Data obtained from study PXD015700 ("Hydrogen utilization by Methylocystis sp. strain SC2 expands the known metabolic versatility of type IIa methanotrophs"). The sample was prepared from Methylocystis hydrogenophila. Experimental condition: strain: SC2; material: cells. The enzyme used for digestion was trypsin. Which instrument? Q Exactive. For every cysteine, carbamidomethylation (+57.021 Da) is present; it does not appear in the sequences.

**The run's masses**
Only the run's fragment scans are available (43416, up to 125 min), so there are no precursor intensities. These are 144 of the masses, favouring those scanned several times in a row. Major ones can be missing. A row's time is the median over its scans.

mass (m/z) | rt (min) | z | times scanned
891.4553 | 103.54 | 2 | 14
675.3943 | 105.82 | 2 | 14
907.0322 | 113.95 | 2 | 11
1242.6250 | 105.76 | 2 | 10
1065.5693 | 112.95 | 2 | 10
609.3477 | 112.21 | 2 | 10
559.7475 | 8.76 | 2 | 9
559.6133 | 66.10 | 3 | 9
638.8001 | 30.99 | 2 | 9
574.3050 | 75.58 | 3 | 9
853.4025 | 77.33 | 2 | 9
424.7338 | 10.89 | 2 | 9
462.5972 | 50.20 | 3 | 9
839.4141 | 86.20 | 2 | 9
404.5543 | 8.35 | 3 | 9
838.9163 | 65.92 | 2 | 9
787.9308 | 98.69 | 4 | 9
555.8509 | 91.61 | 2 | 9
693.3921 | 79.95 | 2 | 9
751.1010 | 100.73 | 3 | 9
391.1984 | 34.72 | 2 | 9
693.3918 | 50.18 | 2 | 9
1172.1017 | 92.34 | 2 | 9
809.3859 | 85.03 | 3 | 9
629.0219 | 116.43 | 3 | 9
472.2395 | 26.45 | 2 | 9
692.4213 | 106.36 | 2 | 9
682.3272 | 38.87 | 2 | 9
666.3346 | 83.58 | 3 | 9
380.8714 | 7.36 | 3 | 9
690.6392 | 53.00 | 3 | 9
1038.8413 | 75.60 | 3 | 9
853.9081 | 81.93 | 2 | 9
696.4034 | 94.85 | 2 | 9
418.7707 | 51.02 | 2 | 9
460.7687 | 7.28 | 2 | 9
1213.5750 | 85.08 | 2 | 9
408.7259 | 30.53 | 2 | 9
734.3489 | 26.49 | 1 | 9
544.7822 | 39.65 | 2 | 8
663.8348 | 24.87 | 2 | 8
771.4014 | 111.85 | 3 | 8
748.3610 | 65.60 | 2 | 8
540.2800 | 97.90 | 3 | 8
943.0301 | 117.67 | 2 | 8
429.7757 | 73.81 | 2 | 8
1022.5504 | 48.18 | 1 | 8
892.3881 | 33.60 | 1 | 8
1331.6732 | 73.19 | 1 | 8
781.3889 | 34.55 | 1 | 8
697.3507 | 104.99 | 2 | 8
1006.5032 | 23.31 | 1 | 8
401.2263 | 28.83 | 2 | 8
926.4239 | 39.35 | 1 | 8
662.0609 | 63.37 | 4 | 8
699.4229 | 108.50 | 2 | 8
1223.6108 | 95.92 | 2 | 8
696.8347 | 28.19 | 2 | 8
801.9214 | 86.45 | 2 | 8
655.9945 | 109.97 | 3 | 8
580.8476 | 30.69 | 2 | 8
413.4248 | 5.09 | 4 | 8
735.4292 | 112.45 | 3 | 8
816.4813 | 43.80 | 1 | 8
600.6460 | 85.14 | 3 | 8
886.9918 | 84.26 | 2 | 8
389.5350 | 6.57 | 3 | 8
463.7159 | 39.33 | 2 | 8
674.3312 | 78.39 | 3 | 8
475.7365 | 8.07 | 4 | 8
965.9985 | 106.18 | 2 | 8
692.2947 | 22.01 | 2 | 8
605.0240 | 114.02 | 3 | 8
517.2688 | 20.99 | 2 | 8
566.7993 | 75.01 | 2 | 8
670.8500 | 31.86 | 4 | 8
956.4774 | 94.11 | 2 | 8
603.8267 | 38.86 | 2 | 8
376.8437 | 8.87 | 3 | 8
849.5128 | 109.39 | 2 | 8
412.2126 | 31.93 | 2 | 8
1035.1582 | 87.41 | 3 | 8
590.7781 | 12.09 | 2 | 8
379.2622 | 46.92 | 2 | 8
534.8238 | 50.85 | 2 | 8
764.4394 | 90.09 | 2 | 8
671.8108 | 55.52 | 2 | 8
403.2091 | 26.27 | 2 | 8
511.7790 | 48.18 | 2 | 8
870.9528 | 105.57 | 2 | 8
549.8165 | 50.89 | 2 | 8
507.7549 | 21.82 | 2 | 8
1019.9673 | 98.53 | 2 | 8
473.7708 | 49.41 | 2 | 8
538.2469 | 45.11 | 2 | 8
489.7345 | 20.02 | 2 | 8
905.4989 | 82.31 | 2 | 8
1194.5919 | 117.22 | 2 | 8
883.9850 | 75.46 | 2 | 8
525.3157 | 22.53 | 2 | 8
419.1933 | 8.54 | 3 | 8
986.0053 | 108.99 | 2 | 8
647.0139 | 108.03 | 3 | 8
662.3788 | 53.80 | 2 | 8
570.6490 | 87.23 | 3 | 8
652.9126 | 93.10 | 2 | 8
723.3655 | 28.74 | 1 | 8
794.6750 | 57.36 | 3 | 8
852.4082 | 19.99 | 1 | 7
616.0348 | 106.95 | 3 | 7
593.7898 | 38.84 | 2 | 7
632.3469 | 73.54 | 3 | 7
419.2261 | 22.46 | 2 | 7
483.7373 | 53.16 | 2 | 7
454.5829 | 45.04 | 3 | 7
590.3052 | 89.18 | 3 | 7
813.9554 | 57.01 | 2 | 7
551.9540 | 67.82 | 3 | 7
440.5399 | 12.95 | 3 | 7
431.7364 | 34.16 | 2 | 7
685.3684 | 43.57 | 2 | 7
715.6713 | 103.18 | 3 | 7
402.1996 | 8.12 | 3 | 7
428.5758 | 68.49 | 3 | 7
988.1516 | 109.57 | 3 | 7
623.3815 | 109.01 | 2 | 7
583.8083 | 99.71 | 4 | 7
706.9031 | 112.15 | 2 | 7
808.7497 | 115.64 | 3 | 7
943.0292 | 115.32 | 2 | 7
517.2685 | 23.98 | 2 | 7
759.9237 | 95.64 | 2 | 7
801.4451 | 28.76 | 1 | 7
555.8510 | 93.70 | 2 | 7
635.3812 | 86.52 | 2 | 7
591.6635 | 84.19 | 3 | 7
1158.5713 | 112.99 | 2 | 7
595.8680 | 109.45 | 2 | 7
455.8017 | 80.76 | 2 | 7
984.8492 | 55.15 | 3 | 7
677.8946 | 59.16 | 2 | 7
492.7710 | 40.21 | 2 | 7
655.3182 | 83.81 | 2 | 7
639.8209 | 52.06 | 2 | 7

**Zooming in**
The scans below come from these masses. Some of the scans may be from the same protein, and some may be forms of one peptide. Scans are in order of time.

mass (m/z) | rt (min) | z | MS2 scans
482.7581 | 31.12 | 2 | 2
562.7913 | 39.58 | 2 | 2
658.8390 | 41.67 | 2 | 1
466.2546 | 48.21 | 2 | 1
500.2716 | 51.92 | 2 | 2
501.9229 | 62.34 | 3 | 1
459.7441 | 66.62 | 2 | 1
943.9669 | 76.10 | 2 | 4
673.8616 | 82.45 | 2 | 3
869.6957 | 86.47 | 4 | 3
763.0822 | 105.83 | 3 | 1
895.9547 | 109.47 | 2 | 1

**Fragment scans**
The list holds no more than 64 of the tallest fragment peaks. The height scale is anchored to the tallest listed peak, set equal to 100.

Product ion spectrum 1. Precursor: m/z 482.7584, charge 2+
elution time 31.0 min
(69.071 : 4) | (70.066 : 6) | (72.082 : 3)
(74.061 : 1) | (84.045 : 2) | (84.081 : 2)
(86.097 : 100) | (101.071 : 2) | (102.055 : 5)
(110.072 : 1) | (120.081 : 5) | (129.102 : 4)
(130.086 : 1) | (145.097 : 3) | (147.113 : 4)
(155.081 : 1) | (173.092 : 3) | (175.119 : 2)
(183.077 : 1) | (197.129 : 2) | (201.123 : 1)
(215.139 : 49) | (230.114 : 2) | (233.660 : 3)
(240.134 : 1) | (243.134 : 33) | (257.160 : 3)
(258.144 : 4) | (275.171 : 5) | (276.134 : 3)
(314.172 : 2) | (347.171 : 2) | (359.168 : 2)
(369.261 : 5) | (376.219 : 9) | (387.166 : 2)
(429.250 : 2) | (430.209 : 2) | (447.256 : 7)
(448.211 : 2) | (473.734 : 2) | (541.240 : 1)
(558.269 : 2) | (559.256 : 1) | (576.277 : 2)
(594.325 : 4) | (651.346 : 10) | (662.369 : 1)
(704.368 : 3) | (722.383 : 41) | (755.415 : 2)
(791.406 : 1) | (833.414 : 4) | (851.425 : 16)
Ions assigned:
  147.113 y(1) +K
  275.171 y(2) +Q
  376.219 y(3) +T
  447.256 y(4) +A
  594.325 y(5) +F
  651.346 y(6) +G
  722.383 y(7) +A
  851.425 y(8) +E
  243.134 b(2) +IE
  314.172 b(3) +A
  129.102 y(1)-H2O
  130.086 y(1)-NH3
  257.160 y(2)-H2O
  258.144 y(2)-NH3
  429.250 y(4)-H2O
  704.368 y(7)-H2O
  833.414 y(8)-H2O
  215.139 a(2)
  145.097 int(AT-CO)
  155.081 int(AT-H2O)
  173.092 int(AT)
  230.114 int(TQ)
  276.134 int(AGF)
  347.171 int(AGFA)
  74.061 T immonium
  84.045 E-H2O immonium
  84.081 K-NH3 immonium
  86.097 L/I immonium
  101.071 Q immonium
  102.055 E immonium
  120.081 F immonium
Peptide: IEAGFATQK
Posterior probability: 99%
Source protein: Bifunctional protein-serine/threonine kinase/phosphatase (EHO51_13480, A0A3G8M6Z1, Methylocystis rosea)

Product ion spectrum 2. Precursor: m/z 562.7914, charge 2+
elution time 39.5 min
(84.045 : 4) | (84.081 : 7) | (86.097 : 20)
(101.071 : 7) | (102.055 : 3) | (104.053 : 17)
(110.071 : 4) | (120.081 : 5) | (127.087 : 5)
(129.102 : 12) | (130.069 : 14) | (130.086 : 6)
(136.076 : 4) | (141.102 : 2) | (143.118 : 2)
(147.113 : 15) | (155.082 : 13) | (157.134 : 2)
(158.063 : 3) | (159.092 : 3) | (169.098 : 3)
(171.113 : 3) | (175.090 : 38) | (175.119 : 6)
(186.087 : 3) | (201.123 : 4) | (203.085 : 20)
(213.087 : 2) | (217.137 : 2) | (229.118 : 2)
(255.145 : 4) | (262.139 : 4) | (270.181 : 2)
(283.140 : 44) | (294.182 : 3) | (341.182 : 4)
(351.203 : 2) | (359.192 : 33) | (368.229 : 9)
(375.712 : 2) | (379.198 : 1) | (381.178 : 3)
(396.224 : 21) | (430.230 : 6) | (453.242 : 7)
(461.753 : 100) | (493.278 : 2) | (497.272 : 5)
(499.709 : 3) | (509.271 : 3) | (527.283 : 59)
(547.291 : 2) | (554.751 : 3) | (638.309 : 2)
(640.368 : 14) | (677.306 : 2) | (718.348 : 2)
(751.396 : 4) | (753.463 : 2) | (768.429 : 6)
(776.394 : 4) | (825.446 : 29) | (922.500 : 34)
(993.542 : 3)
Ions assigned:
  147.113 y(1) +K
  262.139 y(2) +D
  359.192 y(3) +P
  430.230 y(4) +A
  527.283 y(5) +P
  640.368 y(6) +L
  768.429 y(7) +Q
  825.446 y(8) +G
  922.500 y(9) +P
  461.753 y(9)(2+)
  993.542 y(10) +A
  497.272 y(10)(2+)
  203.085 b(2) +MA
  129.102 y(1)-H2O
  130.086 y(1)-NH3
  341.182 y(3)-H2O
  509.271 y(5)-H2O
  751.396 y(7)-NH3
  375.712 y(7)-H2O(2+)
  453.242 y(9)-NH3(2+)
  175.090 a(2)
  127.087 int(PG-CO)
  141.102 int(AP-CO)
  155.082 int(PG)
  169.098 int(AP)
  186.087 int(GQ)
  213.087 int(PD)
  283.140 int(PGQ)
  381.178 int(PAPD)
  396.224 int(PGQL)
  493.278 int(PGQLP)
  84.045 Q-NH3 immonium
  84.081 K-NH3 immonium
  86.097 L/I immonium
  101.071 Q immonium
  104.053 M immonium
Peptide: MAPGQLPAPDK
Posterior probability: 99%
Source protein: DUF2628 domain-containing protein (F7D13_13755, A0ABX6EKY4, Methylocystis rosea)

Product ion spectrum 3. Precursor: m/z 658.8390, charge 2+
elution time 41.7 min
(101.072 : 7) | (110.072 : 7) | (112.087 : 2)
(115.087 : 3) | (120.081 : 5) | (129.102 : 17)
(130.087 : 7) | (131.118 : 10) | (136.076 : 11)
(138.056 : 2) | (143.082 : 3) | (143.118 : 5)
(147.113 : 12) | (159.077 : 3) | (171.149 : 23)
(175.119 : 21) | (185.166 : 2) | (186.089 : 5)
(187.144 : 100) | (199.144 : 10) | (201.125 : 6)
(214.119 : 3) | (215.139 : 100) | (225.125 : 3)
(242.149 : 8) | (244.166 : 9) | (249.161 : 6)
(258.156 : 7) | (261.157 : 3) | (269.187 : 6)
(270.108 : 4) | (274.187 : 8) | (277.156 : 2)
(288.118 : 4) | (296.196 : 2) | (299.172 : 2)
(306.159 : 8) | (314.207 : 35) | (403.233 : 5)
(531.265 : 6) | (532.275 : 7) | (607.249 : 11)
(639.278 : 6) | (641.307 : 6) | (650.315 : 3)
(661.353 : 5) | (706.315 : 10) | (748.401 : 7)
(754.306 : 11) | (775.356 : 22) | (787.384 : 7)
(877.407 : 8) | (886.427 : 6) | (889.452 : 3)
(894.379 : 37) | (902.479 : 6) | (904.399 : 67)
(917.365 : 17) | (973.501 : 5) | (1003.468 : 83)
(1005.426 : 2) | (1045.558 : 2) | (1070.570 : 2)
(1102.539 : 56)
Ions assigned:
  175.119 y(1) +R
  274.187 y(2) +V
  403.233 y(3) +E
  532.275 y(4) +E
  775.356 y(6) +DQ
  904.399 y(7) +E
  1003.468 y(8) +V
  1102.539 y(9) +V
  215.139 b(2) +TL
  314.207 b(3) +V
  296.196 b(3)-H2O
  187.144 a(2)
  171.149 int(VV-CO)
  199.144 int(VV)
  101.072 Q immonium
  112.087 R-NH3 immonium
Peptide: TLVVEDQEEVR
Posterior probability: 99%
Source protein: histidine kinase (EHO51_06515, A0A3G8M5P1, Methylocystis rosea)
Apparently also in the isolation window: RVLEYSPGVSVQQGNNAR (3+), giving y(5) 531.265, b(6) 748.401, y(7) 787.384, b(8) 902.479

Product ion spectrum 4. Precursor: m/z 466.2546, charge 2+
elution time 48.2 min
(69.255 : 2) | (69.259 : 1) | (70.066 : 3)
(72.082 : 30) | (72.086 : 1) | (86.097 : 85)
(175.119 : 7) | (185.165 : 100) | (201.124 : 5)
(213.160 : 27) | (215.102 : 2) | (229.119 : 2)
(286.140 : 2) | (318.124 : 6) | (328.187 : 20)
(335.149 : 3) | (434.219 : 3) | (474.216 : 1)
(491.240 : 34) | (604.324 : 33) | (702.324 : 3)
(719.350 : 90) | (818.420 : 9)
Ions assigned:
  175.119 y(1) +R
  335.149 y(2) +C
  434.219 y(3) +V
  491.240 y(4) +G
  604.324 y(5) +L
  719.350 y(6) +D
  818.420 y(7) +V
  213.160 b(2) +LV
  328.187 b(3) +D
  318.124 y(2)-NH3
  474.216 y(4)-NH3
  702.324 y(6)-NH3
  185.165 a(2)
  201.124 int(DL-CO)
  215.102 int(VD)
  229.119 int(DL)
  286.140 int(DLG)
  72.082 V immonium
  86.097 L/I immonium
Peptide: LVDLGVCR
Posterior probability: 99%
Source protein: Bifunctional protein-serine/threonine kinase/phosphatase (EHO51_13480, A0A3G8M6Z1, Methylocystis rosea)

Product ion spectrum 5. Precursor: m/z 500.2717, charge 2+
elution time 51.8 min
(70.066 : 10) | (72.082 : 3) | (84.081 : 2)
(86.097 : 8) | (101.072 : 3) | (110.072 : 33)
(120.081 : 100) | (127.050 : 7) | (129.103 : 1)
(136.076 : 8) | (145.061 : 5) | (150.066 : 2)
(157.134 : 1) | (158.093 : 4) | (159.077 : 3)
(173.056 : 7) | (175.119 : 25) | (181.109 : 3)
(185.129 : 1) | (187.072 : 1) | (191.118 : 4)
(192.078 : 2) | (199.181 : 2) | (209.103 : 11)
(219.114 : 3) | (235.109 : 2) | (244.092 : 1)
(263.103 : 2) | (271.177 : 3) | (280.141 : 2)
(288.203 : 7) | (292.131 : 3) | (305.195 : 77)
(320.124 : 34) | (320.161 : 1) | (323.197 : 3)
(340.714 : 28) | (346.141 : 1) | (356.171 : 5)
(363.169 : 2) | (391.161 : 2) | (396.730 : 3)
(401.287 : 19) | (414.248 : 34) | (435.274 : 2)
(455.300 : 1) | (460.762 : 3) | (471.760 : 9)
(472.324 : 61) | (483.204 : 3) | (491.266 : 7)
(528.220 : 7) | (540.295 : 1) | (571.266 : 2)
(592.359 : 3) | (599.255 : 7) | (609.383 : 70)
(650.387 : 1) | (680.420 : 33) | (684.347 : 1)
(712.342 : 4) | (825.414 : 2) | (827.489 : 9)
Ions assigned:
  175.119 y(1) +R
  288.203 y(2) +L
  401.287 y(3) +L
  472.324 y(4) +A
  609.383 y(5) +H
  305.195 y(5)(2+)
  680.420 y(6) +A
  340.714 y(6)(2+)
  827.489 y(7) +F
  414.248 y(7)(2+)
  471.760 y(8)(2+) +D
  173.056 b(2) +GD
  320.124 b(3) +F
  391.161 b(4) +A
  528.220 b(5) +H
  599.255 b(6) +A
  712.342 b(7) +L
  158.093 y(1)-NH3
  271.177 y(2)-NH3
  455.300 y(4)-NH3
  592.359 y(5)-NH3
  145.061 a(2)
  292.131 a(3)
  363.169 a(4)
  571.266 a(6)
  684.347 a(7)
  491.266 p-H2O(2+)
  157.134 int(AL-CO)
  181.109 int(AH-CO)
  185.129 int(AL)
  191.118 int(FA-CO)
  209.103 int(AH)
  219.114 int(FA)
  235.109 int(DF-CO)
  263.103 int(DF)
  280.141 int(AHA)
  356.171 int(FAH)
  435.274 int(HALL)
  86.097 L/I immonium
  110.072 H immonium
  120.081 F immonium
Peptide: GDFAHALLR
Posterior probability: 99%
Source protein: Bifunctional protein-serine/threonine kinase/phosphatase (EHO51_13480, A0A3G8M6Z1, Methylocystis rosea)

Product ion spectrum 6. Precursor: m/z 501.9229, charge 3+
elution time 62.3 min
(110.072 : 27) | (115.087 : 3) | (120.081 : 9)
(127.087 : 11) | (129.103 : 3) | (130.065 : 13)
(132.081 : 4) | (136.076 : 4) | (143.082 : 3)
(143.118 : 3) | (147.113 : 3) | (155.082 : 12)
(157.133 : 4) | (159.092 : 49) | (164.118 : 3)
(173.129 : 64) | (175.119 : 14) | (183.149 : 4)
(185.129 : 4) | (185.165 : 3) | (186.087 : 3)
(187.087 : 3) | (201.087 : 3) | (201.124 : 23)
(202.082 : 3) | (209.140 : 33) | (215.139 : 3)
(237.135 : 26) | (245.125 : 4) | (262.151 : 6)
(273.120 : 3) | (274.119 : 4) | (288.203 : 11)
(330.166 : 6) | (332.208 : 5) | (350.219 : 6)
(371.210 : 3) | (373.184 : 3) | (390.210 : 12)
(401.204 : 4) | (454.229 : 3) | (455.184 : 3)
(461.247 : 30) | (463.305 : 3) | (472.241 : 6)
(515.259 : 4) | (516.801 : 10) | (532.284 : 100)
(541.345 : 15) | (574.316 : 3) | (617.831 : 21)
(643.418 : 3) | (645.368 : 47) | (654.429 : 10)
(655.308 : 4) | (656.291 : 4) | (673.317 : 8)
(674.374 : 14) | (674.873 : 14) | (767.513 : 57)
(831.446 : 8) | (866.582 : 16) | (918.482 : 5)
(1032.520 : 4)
Ions assigned:
  175.119 y(1) +R
  262.151 y(2) +S
  390.210 y(3) +Q
  461.247 y(4) +A
  532.284 y(5) +A
  645.368 y(6) +I
  831.446 y(7) +W
  918.482 y(8) +S
  1032.520 y(9) +N
  201.124 b(2) +SL
  330.166 b(3) +E
  401.204 b(4) +A
  472.241 b(5) +A
  673.317 b(7) +NS
  245.125 y(2)-NH3
  373.184 y(3)-NH3
  515.259 y(5)-NH3
  454.229 b(5)-H2O
  655.308 b(7)-H2O
  656.291 b(7)-NH3
  173.129 a(2)
  115.087 int(AA-CO)
  143.082 int(AA)
  157.133 int(IA-CO)
  185.129 int(IA)
  186.087 int(AN)
  201.087 int(EA)
  202.082 int(NS)
  273.120 int(ANS)
  274.119 int(SW)
  371.210 int(WIA)
  159.092 W immonium
Peptide: SLEAANSWIAAQSR
Posterior probability: 99%
Source protein: Bifunctional protein-serine/threonine kinase/phosphatase (EHO51_13480, A0A3G8M6Z1, Methylocystis rosea)

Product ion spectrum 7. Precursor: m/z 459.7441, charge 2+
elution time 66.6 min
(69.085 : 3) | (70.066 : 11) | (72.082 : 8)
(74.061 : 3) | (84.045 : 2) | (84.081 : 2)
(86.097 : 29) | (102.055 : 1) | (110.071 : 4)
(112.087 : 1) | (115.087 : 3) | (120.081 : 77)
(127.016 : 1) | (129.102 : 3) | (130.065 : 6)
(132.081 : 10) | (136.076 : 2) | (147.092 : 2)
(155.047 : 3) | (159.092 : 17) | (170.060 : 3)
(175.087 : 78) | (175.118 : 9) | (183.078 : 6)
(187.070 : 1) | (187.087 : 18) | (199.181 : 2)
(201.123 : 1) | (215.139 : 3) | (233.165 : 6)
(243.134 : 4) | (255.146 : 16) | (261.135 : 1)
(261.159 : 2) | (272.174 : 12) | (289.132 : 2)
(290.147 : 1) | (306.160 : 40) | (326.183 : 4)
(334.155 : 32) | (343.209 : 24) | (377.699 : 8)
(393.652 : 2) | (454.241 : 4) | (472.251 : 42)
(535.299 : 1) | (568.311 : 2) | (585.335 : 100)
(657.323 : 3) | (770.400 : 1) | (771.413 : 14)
Ions assigned:
  175.118 y(1) +R
  272.174 y(2) +P
  343.209 y(3) +A
  472.251 y(4) +E
  585.335 y(5) +I
  771.413 y(6) +W
  334.155 b(2) +FW
  255.146 y(2)-NH3
  326.183 y(3)-NH3
  454.241 y(4)-H2O
  568.311 y(5)-NH3
  377.699 y(6)-NH3(2+)
  306.160 a(2)
  215.139 int(IE-CO)
  243.134 int(IE)
  70.066 P immonium
  84.045 E-H2O immonium
  86.097 L/I immonium
  102.055 E immonium
  112.087 R-NH3 immonium
  120.081 F immonium
  159.092 W immonium
Peptide: FWIEAPR
Posterior probability: 99%
Source protein: Riboflavin synthase (F7D13_15840, A0ABX6ELV4, Methylocystis rosea)

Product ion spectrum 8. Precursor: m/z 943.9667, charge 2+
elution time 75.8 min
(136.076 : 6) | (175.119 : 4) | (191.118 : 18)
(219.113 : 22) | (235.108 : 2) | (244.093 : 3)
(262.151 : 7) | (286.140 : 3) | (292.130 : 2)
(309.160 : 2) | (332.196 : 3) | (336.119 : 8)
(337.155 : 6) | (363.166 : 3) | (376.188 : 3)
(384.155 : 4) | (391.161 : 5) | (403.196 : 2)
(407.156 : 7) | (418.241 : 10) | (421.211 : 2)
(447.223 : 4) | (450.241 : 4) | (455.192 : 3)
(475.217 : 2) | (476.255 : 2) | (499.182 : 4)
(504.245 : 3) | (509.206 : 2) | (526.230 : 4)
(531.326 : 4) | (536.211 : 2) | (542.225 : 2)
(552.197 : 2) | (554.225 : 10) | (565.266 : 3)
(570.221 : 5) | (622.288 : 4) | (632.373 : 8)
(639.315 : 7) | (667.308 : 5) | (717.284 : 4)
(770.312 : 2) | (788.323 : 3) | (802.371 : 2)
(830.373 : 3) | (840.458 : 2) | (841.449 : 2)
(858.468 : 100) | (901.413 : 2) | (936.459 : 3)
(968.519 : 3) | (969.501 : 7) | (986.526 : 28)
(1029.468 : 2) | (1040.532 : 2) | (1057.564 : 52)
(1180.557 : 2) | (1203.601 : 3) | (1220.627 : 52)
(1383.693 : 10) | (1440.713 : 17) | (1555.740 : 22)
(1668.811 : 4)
Ions assigned:
  175.119 y(1) +R
  262.151 y(2) +S
  418.241 y(4) +GV
  531.326 y(5) +L
  632.373 y(6) +T
  858.468 y(8) +PE
  986.526 y(9) +Q
  1057.564 y(10) +A
  1220.627 y(11) +Y
  1383.693 y(12) +Y
  1440.713 y(13) +G
  1555.740 y(14) +D
  1668.811 y(15) +I
  219.113 b(2) +AF
  332.196 b(3) +I
  447.223 b(4) +D
  504.245 b(5) +G
  667.308 b(6) +Y
  830.373 b(7) +Y
  901.413 b(8) +A
  1029.468 b(9) +Q
  840.458 y(8)-H2O
  841.449 y(8)-NH3
  968.519 y(9)-H2O
  969.501 y(9)-NH3
  1040.532 y(10)-NH3
  1203.601 y(11)-NH3
  191.118 a(2)
  639.315 a(6)
  235.108 int(YA)
  286.140 int(IDG)
  336.119 int(DGY)
  363.166 int(YAQ)
  376.188 int(FID)
  384.155 int(GYY)
  455.192 int(GYYA)
  499.182 int(DGYY)
  526.230 int(YYAQ)
  136.076 Y immonium
Peptide: AFIDGYYAQPETLGVSR
Posterior probability: 99%
Source protein: Bifunctional protein-serine/threonine kinase/phosphatase (EHO51_13480, A0A3G8M6Z1, Methylocystis rosea)

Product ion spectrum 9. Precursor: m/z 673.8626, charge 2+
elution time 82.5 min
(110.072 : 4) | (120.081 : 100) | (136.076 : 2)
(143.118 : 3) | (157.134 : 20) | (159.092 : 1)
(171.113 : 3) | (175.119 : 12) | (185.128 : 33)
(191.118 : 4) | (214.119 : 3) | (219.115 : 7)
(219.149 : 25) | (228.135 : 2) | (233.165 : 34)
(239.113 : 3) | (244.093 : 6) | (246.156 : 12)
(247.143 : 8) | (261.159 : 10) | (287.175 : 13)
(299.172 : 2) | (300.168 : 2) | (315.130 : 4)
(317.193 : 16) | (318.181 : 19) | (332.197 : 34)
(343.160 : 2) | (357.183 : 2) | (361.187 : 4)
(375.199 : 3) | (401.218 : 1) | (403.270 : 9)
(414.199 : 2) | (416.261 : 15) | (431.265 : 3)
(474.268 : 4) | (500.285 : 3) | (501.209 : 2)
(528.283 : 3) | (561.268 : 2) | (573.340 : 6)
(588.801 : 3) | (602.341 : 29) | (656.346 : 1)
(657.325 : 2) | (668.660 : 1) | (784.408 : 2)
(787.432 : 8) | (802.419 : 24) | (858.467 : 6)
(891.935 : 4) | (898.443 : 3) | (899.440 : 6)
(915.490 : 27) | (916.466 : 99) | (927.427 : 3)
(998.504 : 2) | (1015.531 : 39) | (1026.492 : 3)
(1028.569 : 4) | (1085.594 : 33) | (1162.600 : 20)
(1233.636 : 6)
Ions assigned:
  175.119 y(1) +R
  246.156 y(2) +A
  317.193 y(3) +A
  416.261 y(4) +V
  602.341 y(5) +W
  802.419 y(7) +EA
  916.466 y(8) +N
  1015.531 y(9) +V
  1162.600 y(10) +F
  1233.636 y(11) +A
  185.128 b(2) +LA
  332.197 b(3) +F
  431.265 b(4) +V
  300.168 y(3)-NH3
  784.408 y(7)-H2O
  899.440 y(8)-NH3
  998.504 y(9)-NH3
  528.283 b(5)-NH3
  656.346 b(6)-H2O
  657.325 b(6)-NH3
  157.134 a(2)
  403.270 a(4)
  143.118 int(VA-CO)
  171.113 int(VA)
  191.118 int(AF-CO)
  214.119 int(VN)
  219.115 int(AF)
  219.149 int(FV-CO)
  244.093 int(NE)
  247.143 int(FV)
  315.130 int(NEA)
  343.160 int(VNE)
  361.187 int(FVN)
  414.199 int(VNEA)
  501.209 int(NEAW)
  120.081 F immonium
  159.092 W immonium
Peptide: LAFVNEAWVAAR
Posterior probability: 99%
Source protein: Bifunctional protein-serine/threonine kinase/phosphatase (EHO51_13480, A0A3G8M6Z1, Methylocystis rosea)
Apparently also in the isolation window: FIGLGADVVVEAR (2+), giving b(2) 261.159, b(3) 318.181, y(3) 375.199, y(4) 474.268, y(5) 573.340, y(7) 787.432, y(8) 858.467, y(9) 915.490, y(10) 1028.569, y(11) 1085.594

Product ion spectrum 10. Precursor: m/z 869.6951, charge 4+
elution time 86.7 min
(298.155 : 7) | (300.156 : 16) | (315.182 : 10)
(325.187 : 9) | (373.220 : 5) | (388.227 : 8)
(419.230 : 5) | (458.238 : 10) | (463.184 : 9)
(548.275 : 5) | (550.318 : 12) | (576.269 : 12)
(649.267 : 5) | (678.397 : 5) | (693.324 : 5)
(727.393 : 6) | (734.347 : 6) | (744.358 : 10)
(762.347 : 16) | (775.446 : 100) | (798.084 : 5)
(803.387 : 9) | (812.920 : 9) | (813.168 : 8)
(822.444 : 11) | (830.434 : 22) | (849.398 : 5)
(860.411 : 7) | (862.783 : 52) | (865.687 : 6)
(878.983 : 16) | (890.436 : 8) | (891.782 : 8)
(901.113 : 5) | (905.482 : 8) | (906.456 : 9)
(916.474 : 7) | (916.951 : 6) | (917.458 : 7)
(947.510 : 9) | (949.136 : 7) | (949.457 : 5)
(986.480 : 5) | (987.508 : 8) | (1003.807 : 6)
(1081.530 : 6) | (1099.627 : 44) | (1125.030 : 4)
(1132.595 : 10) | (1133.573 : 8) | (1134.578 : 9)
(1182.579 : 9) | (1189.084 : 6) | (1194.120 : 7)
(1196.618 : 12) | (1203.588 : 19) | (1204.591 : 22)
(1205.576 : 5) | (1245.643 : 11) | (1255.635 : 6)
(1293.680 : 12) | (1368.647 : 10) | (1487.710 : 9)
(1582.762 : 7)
Ions assigned: none
Peptide: unidentified

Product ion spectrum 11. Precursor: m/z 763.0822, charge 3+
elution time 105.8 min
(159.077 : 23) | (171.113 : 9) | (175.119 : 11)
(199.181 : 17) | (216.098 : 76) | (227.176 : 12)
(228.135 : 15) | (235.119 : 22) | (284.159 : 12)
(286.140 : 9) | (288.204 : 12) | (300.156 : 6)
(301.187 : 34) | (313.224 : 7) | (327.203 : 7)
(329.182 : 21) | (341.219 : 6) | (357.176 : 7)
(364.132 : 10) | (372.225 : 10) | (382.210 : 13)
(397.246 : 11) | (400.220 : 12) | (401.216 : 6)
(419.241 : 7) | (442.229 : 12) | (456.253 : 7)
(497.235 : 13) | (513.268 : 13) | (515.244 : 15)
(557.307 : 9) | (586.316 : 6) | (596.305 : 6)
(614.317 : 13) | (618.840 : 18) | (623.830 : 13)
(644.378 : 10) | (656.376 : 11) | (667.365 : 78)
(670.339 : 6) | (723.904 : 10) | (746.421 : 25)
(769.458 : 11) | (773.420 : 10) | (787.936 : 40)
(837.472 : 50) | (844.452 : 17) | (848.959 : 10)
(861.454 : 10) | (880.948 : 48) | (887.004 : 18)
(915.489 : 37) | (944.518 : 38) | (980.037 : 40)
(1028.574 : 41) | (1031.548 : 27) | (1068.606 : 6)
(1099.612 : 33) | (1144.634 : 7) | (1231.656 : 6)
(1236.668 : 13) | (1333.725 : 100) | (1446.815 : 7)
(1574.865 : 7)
Ions assigned:
  175.119 y(1) +R
  288.204 y(2) +L
  644.378 y(5) +NIE
  773.420 y(6) +E
  844.452 y(7) +A
  915.489 y(8) +A
  1028.574 y(9) +L
  1099.612 y(10) +A
  1236.668 y(11) +H
  618.840 y(11)(2+)
  1333.725 y(12) +P
  667.365 y(12)(2+)
  1446.815 y(13) +L
  723.904 y(13)(2+)
  1574.865 y(15) +GA
  787.936 y(15)(2+)
  837.472 y(16)(2+) +V
  887.004 y(17)(2+) +V
  944.518 y(18)(2+) +D
  980.037 y(19)(2+) +A
  159.077 b(2) +TG
  216.098 b(3) +G
  329.182 b(4) +L
  400.220 b(5) +A
  515.244 b(6) +D
  614.317 b(7) +V
  382.210 b(5)-H2O
  497.235 b(6)-H2O
  596.305 b(7)-H2O
  301.187 a(4)
  372.225 a(5)
  586.316 a(7)
  171.113 int(GL)
  228.135 int(NI)
  235.119 int(PH)
  286.140 int(ADV)
  300.156 int(LAD)
  327.203 int(VVGA)
  341.219 int(VGAL)
  357.176 int(ENI)
  419.241 int(ALPH)
Peptide: TGGLADVVGALPHALAAENIELR
Posterior probability: 99%
Source protein: Glycogen synthase (glgA, A0A3G8MA22, Methylocystis rosea)

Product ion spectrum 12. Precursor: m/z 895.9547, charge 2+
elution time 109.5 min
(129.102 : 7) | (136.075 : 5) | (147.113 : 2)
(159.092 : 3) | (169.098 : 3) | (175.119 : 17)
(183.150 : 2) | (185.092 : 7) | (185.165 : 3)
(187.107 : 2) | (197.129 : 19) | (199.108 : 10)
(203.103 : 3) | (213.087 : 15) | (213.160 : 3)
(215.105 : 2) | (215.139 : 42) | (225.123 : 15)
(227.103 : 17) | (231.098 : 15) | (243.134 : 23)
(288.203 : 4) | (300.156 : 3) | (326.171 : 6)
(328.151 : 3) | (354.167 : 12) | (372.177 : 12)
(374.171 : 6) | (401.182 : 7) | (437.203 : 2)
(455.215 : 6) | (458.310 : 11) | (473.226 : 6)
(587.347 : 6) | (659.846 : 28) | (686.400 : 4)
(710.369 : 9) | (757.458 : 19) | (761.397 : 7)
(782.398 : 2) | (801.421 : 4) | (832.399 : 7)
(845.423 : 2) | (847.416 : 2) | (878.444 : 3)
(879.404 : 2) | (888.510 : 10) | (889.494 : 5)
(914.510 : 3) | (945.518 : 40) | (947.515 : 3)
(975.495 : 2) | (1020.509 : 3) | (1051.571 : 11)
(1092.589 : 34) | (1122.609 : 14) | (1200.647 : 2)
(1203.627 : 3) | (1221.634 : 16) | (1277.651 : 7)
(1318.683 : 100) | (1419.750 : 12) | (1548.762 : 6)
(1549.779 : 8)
Ions assigned:
  175.119 y(1) +R
  288.203 y(2) +L
  458.310 y(4) +GL
  587.347 y(5) +E
  757.458 y(7) +GL
  945.518 y(9) +GM
  1092.589 y(10) +F
  1221.634 y(11) +E
  1318.683 y(12) +P
  659.846 y(12)(2+)
  710.369 y(13)(2+) +T
  1548.762 y(14) +E
  243.134 b(2) +EI
  372.177 b(3) +E
  473.226 b(4) +T
  1203.627 y(11)-H2O
  225.123 b(2)-H2O
  354.167 b(3)-H2O
  455.215 b(4)-H2O
  215.139 a(2)
  199.108 int(TP)
  203.103 int(ET-CO)
  213.087 int(ET-H2O)
  227.103 int(PE)
  231.098 int(ET)
  300.156 int(GLE)
  328.151 int(ETP)
  374.171 int(PEF)
  1549.779 y(14)+i
Peptide: EIETPEFGMGLEGLLR
Posterior probability: 99%
Source protein: Glycogen synthase (glgA, A0A3G8MA22, Methylocystis rosea)

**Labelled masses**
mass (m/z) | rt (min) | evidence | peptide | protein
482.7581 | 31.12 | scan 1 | IEAGFATQK | Bifunctional protein-serine/threonine kinase/phosphatase (A0A3G8M6Z1)
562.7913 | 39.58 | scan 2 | MAPGQLPAPDK | DUF2628 domain-containing protein (A0ABX6EKY4)
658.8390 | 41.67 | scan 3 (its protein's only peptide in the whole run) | TLVVEDQEEVR | histidine kinase (A0A3G8M5P1) (rests on one peptide)
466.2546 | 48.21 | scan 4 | LVDLGVCR | Bifunctional protein-serine/threonine kinase/phosphatase (A0A3G8M6Z1)
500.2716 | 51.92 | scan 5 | GDFAHALLR | Bifunctional protein-serine/threonine kinase/phosphatase (A0A3G8M6Z1)
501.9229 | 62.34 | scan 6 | SLEAANSWIAAQSR | Bifunctional protein-serine/threonine kinase/phosphatase (A0A3G8M6Z1)
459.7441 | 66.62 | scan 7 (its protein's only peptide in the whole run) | FWIEAPR | Riboflavin synthase (A0ABX6ELV4) (rests on one peptide)
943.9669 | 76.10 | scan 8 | AFIDGYYAQPETLGVSR | Bifunctional protein-serine/threonine kinase/phosphatase (A0A3G8M6Z1)
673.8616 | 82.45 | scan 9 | LAFVNEAWVAAR | Bifunctional protein-serine/threonine kinase/phosphatase (A0A3G8M6Z1)
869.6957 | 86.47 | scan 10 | unknown | -
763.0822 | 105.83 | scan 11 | TGGLADVVGALPHALAAENIELR | glgA
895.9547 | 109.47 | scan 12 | EIETPEFGMGLEGLLR | glgA

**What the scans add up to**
- Scans 1, 4, 5, 6, 8 and 9: 6 peptides of Bifunctional protein-serine/threonine kinase/phosphatase (EHO51_13480, A0A3G8M6Z1, Methylocystis rosea). These scans cover residues 11-19, 68-84, 89-102, 154-162, 314-325 and 411-418 of its 568 residues.
- Scans 11 and 12: 2 peptides of Glycogen synthase (glgA, A0A3G8MA22, Methylocystis rosea). These scans cover residues 19-41 and 223-238 of its 485 residues.